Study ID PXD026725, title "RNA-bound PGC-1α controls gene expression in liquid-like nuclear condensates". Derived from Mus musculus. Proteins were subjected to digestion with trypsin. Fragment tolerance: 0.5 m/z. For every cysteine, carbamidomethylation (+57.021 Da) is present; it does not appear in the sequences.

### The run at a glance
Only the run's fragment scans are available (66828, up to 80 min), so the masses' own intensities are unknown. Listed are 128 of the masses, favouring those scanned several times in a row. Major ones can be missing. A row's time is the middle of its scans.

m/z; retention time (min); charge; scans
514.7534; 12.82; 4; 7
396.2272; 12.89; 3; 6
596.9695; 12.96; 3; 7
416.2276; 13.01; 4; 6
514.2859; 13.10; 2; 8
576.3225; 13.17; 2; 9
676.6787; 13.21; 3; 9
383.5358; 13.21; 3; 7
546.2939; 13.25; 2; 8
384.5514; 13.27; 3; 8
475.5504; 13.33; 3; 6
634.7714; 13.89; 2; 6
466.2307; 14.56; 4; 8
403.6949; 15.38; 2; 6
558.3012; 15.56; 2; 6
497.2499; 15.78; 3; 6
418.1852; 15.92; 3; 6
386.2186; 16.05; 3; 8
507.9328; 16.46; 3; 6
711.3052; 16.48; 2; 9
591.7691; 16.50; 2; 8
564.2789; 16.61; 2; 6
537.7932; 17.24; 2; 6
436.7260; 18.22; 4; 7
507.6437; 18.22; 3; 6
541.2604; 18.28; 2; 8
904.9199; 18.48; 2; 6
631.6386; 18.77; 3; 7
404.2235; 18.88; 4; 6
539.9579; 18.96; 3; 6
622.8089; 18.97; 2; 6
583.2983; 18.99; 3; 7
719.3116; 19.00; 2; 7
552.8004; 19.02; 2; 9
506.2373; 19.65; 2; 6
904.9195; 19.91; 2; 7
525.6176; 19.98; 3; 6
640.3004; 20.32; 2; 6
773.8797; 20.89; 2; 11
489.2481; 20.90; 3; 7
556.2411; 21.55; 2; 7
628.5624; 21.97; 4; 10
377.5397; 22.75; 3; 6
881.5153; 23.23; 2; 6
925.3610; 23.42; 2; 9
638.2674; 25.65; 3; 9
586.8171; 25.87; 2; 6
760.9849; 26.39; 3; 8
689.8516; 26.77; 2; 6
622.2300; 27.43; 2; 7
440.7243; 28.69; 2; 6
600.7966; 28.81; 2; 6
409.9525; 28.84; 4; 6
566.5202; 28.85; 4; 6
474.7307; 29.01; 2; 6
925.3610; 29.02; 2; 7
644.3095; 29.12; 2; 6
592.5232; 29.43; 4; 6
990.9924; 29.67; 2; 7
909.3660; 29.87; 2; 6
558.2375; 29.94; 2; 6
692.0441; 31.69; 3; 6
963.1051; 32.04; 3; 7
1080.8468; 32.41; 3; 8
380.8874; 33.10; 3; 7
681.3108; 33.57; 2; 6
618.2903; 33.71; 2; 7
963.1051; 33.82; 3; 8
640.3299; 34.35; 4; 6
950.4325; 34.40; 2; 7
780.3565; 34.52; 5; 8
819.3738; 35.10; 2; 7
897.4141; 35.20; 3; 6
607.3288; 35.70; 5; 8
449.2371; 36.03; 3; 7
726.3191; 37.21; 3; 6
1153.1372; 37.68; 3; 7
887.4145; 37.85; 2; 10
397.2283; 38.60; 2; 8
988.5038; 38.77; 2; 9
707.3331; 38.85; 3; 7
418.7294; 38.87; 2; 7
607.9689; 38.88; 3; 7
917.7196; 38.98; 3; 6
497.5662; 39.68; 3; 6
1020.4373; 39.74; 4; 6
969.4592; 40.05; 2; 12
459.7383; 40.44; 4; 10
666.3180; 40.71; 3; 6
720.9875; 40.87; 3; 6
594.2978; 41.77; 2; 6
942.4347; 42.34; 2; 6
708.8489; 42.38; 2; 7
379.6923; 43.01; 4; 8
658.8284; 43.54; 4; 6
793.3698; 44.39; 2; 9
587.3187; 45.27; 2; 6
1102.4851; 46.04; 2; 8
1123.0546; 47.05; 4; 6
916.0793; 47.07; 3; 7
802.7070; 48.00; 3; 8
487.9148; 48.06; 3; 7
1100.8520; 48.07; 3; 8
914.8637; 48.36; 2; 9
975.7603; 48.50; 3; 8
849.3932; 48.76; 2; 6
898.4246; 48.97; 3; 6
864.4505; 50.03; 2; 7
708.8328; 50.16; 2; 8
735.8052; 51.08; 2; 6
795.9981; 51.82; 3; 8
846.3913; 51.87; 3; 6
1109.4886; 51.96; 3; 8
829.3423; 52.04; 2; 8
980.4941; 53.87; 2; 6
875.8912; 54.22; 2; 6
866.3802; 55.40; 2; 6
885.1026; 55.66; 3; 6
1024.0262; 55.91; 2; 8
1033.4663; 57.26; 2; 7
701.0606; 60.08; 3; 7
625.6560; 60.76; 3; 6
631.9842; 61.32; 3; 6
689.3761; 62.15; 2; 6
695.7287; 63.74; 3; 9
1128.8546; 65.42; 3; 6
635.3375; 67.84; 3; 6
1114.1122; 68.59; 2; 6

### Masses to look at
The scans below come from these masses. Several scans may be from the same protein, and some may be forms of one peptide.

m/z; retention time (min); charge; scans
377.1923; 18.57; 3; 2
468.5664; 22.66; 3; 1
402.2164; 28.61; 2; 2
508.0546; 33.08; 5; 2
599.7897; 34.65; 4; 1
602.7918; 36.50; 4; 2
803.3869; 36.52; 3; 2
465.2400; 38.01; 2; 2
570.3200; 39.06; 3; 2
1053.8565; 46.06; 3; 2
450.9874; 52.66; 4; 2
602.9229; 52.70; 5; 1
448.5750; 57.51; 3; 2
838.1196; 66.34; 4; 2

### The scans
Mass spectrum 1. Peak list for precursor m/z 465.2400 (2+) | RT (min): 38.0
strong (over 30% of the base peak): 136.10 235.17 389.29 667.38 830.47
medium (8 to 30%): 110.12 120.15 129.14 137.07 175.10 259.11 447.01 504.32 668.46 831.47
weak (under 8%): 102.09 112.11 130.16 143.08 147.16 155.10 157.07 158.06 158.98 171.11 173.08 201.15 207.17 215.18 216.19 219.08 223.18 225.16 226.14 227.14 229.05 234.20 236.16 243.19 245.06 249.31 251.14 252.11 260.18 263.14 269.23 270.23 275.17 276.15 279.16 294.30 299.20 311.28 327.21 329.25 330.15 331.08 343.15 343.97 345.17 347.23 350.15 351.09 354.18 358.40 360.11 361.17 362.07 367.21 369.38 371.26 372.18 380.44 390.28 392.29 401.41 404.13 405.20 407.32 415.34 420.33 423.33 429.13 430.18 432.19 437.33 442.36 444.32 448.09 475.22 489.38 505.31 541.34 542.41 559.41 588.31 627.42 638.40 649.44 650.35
Call: VYYDLTR (prob. 0.95)
Source protein: 2-oxoglutarate dehydrogenase complex component E1 (Ogdh, Q60597)
Peak assignments:
* 136.10 = Imm-Y
* 175.10 = y1
* 235.17 = a2
* 259.11 = y2-NH3
* 263.14 = b2
* 276.15 = y2
* 371.26 = y3-H2O
* 389.29 = y3
* 390.28 = y3 13C
* 504.32 = y4
* 505.31 = y4 13C
* 541.34 = b4
* 650.35 = y5-NH3
* 667.38 = y5
* 668.46 = y5 13C
* 830.47 = y6
* 831.47 = y6 13C

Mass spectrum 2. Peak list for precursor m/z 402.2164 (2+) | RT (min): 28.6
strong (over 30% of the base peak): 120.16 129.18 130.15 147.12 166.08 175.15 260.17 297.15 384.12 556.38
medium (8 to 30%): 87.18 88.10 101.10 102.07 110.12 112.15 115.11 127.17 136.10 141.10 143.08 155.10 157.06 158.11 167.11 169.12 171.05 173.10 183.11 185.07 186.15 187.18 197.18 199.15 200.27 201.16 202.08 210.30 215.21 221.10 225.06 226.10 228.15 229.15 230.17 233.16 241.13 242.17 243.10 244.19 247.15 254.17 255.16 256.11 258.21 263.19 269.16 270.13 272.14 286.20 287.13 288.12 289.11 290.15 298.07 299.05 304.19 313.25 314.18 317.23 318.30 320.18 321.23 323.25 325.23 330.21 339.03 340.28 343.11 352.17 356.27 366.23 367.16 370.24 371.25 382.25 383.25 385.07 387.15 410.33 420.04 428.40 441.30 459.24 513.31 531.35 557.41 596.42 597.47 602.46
Call: NSDGLGIK (prob. 0.90)
Source protein: Lysine-specific demethylase 2A (Kdm2a, P59997)
Peak assignments:
* 129.18 = y1-H2O
* 147.12 = y1
* 185.07 = b2-NH3
* 260.17 = y2
* 289.11 = a3
* 317.23 = y3 or b3
* 602.46 = y6

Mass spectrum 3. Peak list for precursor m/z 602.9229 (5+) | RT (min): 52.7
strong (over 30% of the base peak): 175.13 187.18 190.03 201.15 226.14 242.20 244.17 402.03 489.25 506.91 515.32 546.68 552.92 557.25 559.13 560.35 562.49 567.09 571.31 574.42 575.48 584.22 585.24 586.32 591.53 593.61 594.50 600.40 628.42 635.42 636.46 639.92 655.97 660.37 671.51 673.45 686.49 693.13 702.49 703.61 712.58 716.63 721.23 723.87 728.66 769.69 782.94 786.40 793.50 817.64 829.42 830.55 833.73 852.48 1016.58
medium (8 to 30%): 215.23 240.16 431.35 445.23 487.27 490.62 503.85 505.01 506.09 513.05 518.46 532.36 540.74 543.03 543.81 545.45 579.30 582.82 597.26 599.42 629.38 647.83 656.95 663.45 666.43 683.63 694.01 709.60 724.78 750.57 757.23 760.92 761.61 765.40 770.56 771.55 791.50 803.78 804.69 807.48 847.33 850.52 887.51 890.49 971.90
Call: no reliable match

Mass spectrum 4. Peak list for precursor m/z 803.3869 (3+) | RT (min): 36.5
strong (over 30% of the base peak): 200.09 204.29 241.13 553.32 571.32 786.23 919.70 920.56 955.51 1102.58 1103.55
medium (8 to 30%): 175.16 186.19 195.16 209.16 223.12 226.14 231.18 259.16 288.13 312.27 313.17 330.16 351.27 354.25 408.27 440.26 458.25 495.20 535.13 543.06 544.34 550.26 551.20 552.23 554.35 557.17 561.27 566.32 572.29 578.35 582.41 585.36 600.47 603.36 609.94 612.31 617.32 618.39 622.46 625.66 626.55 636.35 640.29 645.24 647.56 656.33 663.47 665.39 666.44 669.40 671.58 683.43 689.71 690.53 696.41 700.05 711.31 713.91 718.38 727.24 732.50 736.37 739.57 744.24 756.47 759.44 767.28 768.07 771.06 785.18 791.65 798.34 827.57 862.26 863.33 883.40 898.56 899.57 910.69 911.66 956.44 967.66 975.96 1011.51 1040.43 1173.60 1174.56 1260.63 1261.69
Call: EEAKLPQQSHSAFGAASSSSGFGK (prob. 0.99)
Source protein: ATP-dependent RNA helicase DDX42 (Ddx42, Q810A7)
Peak assignments:
* 186.19 = y2-H2O
* 204.29 = y2
* 231.18 = a2
* 241.13 = b2-H2O
* 259.16 = b2
* 330.16 = b3
* 351.27 = y3
* 408.27 = y4
* 440.26 = b4-H2O
* 458.25 = b4
* 553.32 = b5-H2O
* 571.32 = b5
* 582.41 = y6
* 669.40 = y7
* 791.65 = b15++
* 898.56 = y10
* 919.70 = y19++
* 955.51 = y11
* 956.44 = y11 13C
* 975.96 = y20++
* 1011.51 = b9
* 1102.58 = y12
* 1103.55 = y12 13C
* 1173.60 = y13
* 1174.56 = y13 13C
* 1260.63 = y14
* 1261.69 = y14 13C

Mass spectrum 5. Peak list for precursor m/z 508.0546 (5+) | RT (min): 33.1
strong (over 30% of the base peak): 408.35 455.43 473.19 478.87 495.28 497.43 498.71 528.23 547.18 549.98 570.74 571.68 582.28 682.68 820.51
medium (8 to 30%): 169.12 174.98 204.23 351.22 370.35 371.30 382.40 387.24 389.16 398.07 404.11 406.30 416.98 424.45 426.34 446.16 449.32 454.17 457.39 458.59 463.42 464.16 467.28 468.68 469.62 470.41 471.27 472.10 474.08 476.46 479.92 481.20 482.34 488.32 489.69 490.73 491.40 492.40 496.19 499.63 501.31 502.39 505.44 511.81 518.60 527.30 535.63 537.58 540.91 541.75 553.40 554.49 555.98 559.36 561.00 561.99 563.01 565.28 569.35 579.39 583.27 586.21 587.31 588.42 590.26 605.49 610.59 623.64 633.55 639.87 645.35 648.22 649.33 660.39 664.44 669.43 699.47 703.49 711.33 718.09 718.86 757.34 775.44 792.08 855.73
Against scan 4, this peptide measures about 128.10 Da heavier. The peaks in common include that scan's y2, y3, y4, y6 and y7. Moved by the same mass, divided by the ion's charge: scan 4's b2 to 387.24 (b3 here), b4 to 586.21 (b5 here), b15++ to 855.73 (b16++ here).
Call: KEEAKLPQQSHSAFGAASSSSGFGK (prob. 0.99)
Source protein: ATP-dependent RNA helicase DDX42 (Ddx42, Q810A7)
Peak assignments:
* 204.23 = y2
* 351.22 = y3
* 387.24 = b3
* 408.35 = y4
* 455.43 = b12+++
* 495.28 = y5
* 496.19 = y5 13C
* 528.23 = b14+++
* 547.18 = b15+++
* 570.74 = b16+++ or b10++
* 582.28 = y6
* 586.21 = b5
* 669.43 = y7
* 682.68 = b12++
* 699.47 = b6 or y15++
* 718.09 = b13++
* 855.73 = b16++

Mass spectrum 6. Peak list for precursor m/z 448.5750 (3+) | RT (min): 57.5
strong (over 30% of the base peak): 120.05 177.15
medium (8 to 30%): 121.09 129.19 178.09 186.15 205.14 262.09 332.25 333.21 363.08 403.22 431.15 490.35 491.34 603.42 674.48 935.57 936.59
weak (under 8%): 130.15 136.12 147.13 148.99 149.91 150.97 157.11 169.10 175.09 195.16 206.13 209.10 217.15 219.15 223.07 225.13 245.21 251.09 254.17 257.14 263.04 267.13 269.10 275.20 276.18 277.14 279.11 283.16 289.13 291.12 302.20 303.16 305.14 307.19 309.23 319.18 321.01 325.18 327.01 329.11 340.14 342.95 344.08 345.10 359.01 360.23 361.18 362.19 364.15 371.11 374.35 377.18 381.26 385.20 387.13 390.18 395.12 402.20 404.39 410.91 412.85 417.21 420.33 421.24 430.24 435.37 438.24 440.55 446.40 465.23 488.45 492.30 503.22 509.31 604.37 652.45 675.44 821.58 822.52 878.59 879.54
Call: GFGFGGFAISAGKK (prob. 0.99)
Source protein: ATP-dependent RNA helicase DDX42 (Ddx42, Q810A7)
Peak assignments:
* 120.05 = Imm-F
* 147.13 = y1
* 177.15 = a2
* 205.14 = b2
* 262.09 = b3
* 275.20 = y2
* 332.25 = y3
* 403.22 = y4
* 490.35 = y5
* 491.34 = y5 13C
* 603.42 = y6
* 604.37 = y6 13C
* 674.48 = y7
* 675.44 = y7 13C
* 821.58 = y8
* 878.59 = y9
* 879.54 = y9 13C
* 935.57 = y10
* 936.59 = y10 13C

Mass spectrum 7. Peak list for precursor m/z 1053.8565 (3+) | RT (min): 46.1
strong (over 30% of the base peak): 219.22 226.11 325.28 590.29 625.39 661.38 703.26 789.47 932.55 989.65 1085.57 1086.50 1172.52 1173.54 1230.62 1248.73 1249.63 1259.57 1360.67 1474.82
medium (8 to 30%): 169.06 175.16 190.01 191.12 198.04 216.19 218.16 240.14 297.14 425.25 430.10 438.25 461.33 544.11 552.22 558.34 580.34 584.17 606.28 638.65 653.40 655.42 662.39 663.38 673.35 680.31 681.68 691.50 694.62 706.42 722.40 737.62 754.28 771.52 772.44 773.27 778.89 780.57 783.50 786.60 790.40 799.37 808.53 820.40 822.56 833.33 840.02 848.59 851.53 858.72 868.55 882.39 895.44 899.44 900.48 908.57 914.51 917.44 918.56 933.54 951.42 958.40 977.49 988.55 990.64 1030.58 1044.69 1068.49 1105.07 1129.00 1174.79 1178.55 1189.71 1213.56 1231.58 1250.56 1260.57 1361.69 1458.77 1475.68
Call: AFTGEGQKLGSTAPQVLNTSSPAQQAENEAK (prob. 0.99)
Source protein: NSFL1 cofactor p47 (Nsfl1c, Q9CZ44)
Peak assignments:
* 191.12 = a2
* 218.16 = y2
* 219.22 = b2
* 461.33 = y4
* 590.29 = y5
* 661.38 = y6
* 662.39 = y6 13C
* 673.35 = b7-H2O or b14++
* 691.50 = b7
* 737.62 = b15++
* 772.44 = y7-NH3
* 789.47 = y7
* 790.40 = y7 13C
* 900.48 = b18++ or y8-NH3
* 914.51 = b9-H2O
* 917.44 = y8
* 918.56 = y8 13C
* 932.55 = b9
* 933.54 = b9 13C
* 988.55 = y9
* 989.65 = b10
* 990.64 = b10 13C
* 1085.57 = y10
* 1086.50 = y10 13C
* 1172.52 = y11
* 1173.54 = y11 13C
* 1230.62 = b13-H2O
* 1231.58 = b13-H2O 13C
* 1248.73 = b13
* 1249.63 = b13 13C
* 1259.57 = y12
* 1260.57 = y12 13C
* 1360.67 = y13
* 1361.69 = y13 13C
* 1474.82 = y14
* 1475.68 = y14 13C

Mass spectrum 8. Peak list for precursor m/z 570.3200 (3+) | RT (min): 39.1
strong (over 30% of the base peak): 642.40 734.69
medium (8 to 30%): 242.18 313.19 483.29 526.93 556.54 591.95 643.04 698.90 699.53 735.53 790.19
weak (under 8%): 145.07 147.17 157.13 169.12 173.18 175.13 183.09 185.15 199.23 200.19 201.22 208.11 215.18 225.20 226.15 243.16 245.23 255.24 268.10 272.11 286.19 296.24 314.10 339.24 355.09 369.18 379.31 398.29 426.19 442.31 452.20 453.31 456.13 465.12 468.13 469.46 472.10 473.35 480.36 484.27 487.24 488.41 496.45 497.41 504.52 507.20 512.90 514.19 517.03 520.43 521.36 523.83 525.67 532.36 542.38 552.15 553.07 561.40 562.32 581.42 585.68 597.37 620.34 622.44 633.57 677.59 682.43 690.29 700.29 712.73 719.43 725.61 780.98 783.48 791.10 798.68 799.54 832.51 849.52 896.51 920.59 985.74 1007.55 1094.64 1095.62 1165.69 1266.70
Call: LQAITASSANLRPNPR (prob. 0.99)
Source protein: Lysine-specific demethylase 2A (Kdm2a, P59997)
Peak assignments:
* 175.13 = y1
* 242.18 = b2
* 272.11 = y2
* 313.19 = b3
* 469.46 = y8++
* 483.29 = y4
* 484.27 = y4 13C
* 512.90 = y9++
* 526.93 = b11-H2O++ or y15-H2O+++
* 556.54 = y10++
* 591.95 = y11++
* 642.40 = y12++
* 698.90 = y13++
* 719.43 = b14++
* 734.69 = y14++
* 790.19 = y15-NH3++
* 849.52 = y7-NH3
* 1007.55 = y9-NH3
* 1266.70 = y12-NH3

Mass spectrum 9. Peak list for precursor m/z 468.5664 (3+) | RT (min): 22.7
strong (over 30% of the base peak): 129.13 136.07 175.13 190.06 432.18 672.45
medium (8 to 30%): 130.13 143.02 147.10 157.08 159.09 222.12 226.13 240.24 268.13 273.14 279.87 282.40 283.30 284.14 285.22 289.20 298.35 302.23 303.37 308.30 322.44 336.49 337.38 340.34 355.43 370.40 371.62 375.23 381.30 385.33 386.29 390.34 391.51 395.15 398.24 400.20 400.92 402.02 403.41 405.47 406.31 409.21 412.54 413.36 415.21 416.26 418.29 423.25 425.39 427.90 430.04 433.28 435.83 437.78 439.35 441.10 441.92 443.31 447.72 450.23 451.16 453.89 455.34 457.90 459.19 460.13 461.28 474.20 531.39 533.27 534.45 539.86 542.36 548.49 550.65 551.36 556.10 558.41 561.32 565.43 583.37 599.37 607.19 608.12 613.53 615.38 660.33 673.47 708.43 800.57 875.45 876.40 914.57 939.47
Call: (ac)-M(ox)NWNKGGPGTKR (prob. 0.99)
Source protein: ATP-dependent RNA helicase DDX42 (Ddx42, Q810A7)
Peak assignments:
* 157.08 = y1-H2O
* 159.09 = Imm-W
* 175.13 = y1
* 190.06 = b1
* 285.22 = y2-H2O
* 308.30 = y6++
* 395.15 = b6++
* 400.92 = y8++
* 443.31 = y4-H2O
* 457.90 = y9++
* 461.28 = y4
* 558.41 = y5
* 615.38 = y6 or b11++
* 672.45 = y7
* 673.47 = y7 13C
* 800.57 = y8
* 914.57 = y9

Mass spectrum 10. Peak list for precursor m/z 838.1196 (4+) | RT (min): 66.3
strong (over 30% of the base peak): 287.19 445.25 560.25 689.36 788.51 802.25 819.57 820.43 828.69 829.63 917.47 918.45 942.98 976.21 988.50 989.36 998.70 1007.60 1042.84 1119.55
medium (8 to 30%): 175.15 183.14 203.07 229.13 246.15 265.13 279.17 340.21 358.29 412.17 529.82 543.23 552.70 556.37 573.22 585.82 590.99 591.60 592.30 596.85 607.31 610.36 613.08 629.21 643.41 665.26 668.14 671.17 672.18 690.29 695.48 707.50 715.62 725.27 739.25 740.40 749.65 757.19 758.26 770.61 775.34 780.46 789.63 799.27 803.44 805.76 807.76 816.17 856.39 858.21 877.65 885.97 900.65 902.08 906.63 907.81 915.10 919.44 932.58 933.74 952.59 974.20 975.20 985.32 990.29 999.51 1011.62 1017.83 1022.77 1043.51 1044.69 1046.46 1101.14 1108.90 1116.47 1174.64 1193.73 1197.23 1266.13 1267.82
Call: QQFHSKPADSDSDDDPLEAFMAEVEDQAAR (prob. 0.90)
Source protein: ATP-dependent RNA helicase DDX42 (Ddx42, Q810A7)
Peak assignments:
* 175.15 = y1
* 229.13 = a2 or y2-NH3
* 246.15 = y2
* 445.25 = y4
* 560.25 = y5
* 689.36 = y6
* 690.29 = y6 13C
* 788.51 = y7
* 789.63 = y7 13C
* 885.97 = b16++
* 917.47 = y8
* 988.50 = y9
* 989.36 = y9 13C
* 1011.62 = y18++
* 1042.84 = b19++
* 1116.47 = b20++
* 1119.55 = y10

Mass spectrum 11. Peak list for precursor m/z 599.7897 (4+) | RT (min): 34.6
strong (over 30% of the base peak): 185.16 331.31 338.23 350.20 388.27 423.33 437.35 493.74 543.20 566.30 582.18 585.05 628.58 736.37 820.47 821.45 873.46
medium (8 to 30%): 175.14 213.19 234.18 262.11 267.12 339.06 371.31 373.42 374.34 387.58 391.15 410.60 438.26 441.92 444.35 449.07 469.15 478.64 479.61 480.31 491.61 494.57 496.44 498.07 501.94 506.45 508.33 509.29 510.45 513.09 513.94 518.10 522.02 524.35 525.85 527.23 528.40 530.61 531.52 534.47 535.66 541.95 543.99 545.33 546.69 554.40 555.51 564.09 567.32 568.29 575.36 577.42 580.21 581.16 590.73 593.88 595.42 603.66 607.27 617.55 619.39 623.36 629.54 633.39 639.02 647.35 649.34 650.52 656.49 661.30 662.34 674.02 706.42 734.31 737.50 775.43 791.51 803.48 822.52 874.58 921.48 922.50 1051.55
Call: no reliable match

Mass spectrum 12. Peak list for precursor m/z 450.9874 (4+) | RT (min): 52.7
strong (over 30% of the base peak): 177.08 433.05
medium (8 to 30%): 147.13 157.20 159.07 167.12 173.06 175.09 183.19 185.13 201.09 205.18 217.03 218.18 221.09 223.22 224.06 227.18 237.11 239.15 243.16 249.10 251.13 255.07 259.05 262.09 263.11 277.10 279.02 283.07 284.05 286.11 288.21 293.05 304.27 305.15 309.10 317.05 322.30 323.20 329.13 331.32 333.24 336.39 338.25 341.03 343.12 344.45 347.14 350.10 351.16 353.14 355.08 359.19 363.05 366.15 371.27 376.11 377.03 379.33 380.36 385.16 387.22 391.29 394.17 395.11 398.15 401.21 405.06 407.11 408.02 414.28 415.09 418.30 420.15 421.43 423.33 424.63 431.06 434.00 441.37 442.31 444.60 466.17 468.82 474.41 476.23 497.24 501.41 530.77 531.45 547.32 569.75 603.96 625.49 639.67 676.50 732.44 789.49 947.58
Compared with scan 6, the neutral mass is about 457.22 Da heavier. Shared peaks include scan 6's b2, b3 and y1. Shifted by that mass: scan 6's y2 to 732.44 (y6 here), y3 to 789.49 (y7 here), y5 to 947.58 (y9 here).
Call: GFGFGGFAISAGKKEEAK (prob. 0.99)
Source protein: ATP-dependent RNA helicase DDX42 (Ddx42, Q810A7)
Peak assignments:
* 147.13 = y1
* 177.08 = a2
* 205.18 = b2
* 262.09 = b3
* 347.14 = y3
* 466.17 = b5
* 474.41 = y9++
* 476.23 = y4
* 530.77 = y10++
* 732.44 = y6
* 789.49 = y7
* 947.58 = y9

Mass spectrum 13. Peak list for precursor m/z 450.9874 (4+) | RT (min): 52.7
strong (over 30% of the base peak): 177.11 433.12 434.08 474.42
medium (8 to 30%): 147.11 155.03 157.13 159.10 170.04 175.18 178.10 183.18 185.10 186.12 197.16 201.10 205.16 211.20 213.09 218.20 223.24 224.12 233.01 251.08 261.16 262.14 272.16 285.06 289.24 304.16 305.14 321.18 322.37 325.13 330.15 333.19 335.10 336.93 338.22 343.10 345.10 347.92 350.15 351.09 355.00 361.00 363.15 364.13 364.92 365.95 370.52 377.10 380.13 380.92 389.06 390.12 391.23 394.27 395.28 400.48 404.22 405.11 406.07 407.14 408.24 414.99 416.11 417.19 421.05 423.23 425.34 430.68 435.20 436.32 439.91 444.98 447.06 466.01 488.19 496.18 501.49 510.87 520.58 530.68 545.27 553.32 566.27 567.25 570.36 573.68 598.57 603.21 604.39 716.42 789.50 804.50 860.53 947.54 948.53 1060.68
Same precursor as scan 12 and at about the same time. Shared peaks include scan 12's b2, b3, y1, y7, y9 and y9++.
Call: GFGFGGFAISAGKKEEAK (prob. 0.99)
Source protein: ATP-dependent RNA helicase DDX42 (Ddx42, Q810A7)
Peak assignments:
* 147.11 = y1
* 177.11 = a2
* 205.16 = b2
* 218.20 = y2
* 262.14 = b3
* 391.23 = b4-H2O
* 474.42 = y9++
* 604.39 = y5
* 789.50 = y7
* 860.53 = y8
* 947.54 = y9
* 948.53 = y9 13C
* 1060.68 = y10

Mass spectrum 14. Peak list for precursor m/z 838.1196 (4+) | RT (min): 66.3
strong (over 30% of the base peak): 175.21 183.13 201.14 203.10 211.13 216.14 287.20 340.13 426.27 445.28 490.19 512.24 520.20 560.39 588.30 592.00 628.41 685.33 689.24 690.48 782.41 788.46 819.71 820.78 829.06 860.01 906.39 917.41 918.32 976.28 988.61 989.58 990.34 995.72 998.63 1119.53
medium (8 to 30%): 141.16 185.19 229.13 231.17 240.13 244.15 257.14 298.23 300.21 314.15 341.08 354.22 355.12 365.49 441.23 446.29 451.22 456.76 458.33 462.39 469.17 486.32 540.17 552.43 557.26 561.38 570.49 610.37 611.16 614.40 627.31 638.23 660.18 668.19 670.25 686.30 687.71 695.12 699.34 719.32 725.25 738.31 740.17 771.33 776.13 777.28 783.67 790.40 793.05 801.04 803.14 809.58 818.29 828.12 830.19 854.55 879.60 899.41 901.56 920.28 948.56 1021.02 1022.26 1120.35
Same precursor as scan 10 and at about the same time. Recurring here: that scan's y1, y4, y5, y7, y8, y9 and y10.
Call: QQFHSKPADSDSDDDPLEAFMAEVEDQAAR (prob. 0.90)
Source protein: ATP-dependent RNA helicase DDX42 (Ddx42, Q810A7)
Peak assignments:
* 175.21 = y1
* 229.13 = a2 or y2-NH3
* 240.13 = b2-NH3
* 257.14 = b2
* 300.21 = y3-NH3
* 445.28 = y4
* 446.29 = y4 13C
* 560.39 = y5
* 561.38 = y5 13C
* 610.37 = b5-H2O
* 628.41 = b5
* 788.46 = y7
* 790.40 = y14++
* 917.41 = y8
* 988.61 = y9
* 989.58 = y9 13C
* 1119.53 = y10
* 1120.35 = y10 13C

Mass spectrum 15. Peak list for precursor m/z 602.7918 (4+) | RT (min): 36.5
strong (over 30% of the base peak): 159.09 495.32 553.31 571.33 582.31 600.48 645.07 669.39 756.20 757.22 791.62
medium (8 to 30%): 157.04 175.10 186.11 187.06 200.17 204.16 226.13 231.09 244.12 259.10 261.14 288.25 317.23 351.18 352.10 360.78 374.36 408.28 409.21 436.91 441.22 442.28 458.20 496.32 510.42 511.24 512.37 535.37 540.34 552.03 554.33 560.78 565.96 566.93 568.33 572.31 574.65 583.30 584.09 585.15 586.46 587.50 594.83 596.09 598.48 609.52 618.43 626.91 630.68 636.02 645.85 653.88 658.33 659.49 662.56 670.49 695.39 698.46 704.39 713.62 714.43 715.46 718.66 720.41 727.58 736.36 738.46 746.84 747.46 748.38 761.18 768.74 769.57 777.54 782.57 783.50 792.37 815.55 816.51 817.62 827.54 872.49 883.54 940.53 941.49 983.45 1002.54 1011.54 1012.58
Same neutral mass as scan 4, in a different charge state and at about the same time. The peaks in common include scan 4's b5, b9, b15++, y2, y3, y4, y6 and y7.
Call: EEAKLPQQSHSAFGAASSSSGFGK (prob. 0.99)
Source protein: ATP-dependent RNA helicase DDX42 (Ddx42, Q810A7)
Peak assignments:
* 186.11 = y2-H2O
* 204.16 = y2
* 231.09 = a2
* 259.10 = b2
* 351.18 = y3
* 408.28 = y4
* 409.21 = y4 13C
* 441.22 = b4-NH3
* 458.20 = b4
* 495.32 = y5
* 496.32 = y5 13C
* 553.31 = b5-H2O
* 571.33 = b5
* 572.31 = b5 13C
* 582.31 = y6
* 583.30 = y6 13C
* 645.07 = b12-H2O++ or y20-H2O+++
* 653.88 = b12++
* 669.39 = y7
* 670.49 = y7 13C
* 727.58 = b13++
* 756.20 = b14++
* 791.62 = b15++
* 1011.54 = b9
* 1012.58 = b9 13C

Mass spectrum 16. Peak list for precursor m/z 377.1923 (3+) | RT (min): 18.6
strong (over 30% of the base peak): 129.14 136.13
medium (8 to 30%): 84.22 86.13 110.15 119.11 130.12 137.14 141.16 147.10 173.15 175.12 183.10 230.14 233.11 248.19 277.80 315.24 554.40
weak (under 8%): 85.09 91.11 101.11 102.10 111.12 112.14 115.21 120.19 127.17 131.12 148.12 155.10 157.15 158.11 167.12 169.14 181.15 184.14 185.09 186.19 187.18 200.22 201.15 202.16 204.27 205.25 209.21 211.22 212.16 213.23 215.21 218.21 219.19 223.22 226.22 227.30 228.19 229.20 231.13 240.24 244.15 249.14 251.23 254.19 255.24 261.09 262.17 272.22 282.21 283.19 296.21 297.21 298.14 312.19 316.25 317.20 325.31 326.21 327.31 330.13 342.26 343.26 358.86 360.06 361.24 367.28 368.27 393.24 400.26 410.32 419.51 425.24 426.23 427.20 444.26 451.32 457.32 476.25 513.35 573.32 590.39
Call: not identified

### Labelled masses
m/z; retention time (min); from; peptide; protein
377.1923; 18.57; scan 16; unknown; -
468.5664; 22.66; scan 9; (ac)-M(ox)NWNKGGPGTKR; Ddx42
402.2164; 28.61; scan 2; NSDGLGIK; Kdm2a
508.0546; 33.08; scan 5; KEEAKLPQQSHSAFGAASSSSGFGK; Ddx42
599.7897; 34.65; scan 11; unknown; -
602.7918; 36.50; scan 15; EEAKLPQQSHSAFGAASSSSGFGK; Ddx42
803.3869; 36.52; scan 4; EEAKLPQQSHSAFGAASSSSGFGK; Ddx42
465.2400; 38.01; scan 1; VYYDLTR; Ogdh
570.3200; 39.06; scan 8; LQAITASSANLRPNPR; Kdm2a
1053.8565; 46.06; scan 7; AFTGEGQKLGSTAPQVLNTSSPAQQAENEAK; Nsfl1c
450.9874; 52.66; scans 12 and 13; GFGFGGFAISAGKKEEAK; Ddx42
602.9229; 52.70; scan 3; unknown; -
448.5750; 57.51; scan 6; GFGFGGFAISAGKK; Ddx42
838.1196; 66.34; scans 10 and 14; QQFHSKPADSDSDDDPLEAFMAEVEDQAAR; Ddx42

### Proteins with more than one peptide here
- Scans 2 and 8: 2 peptides of Lysine-specific demethylase 2A (Kdm2a, P59997). These scans cover residues 80-87 and 819-834 of its 1161 residues.
- Scans 4, 5, 6, 9, 10, 12, 13, 14 and 15: 6 peptides of ATP-dependent RNA helicase DDX42 (Ddx42, Q810A7). These scans cover residues 1-50 and 100-129 of its 929 residues.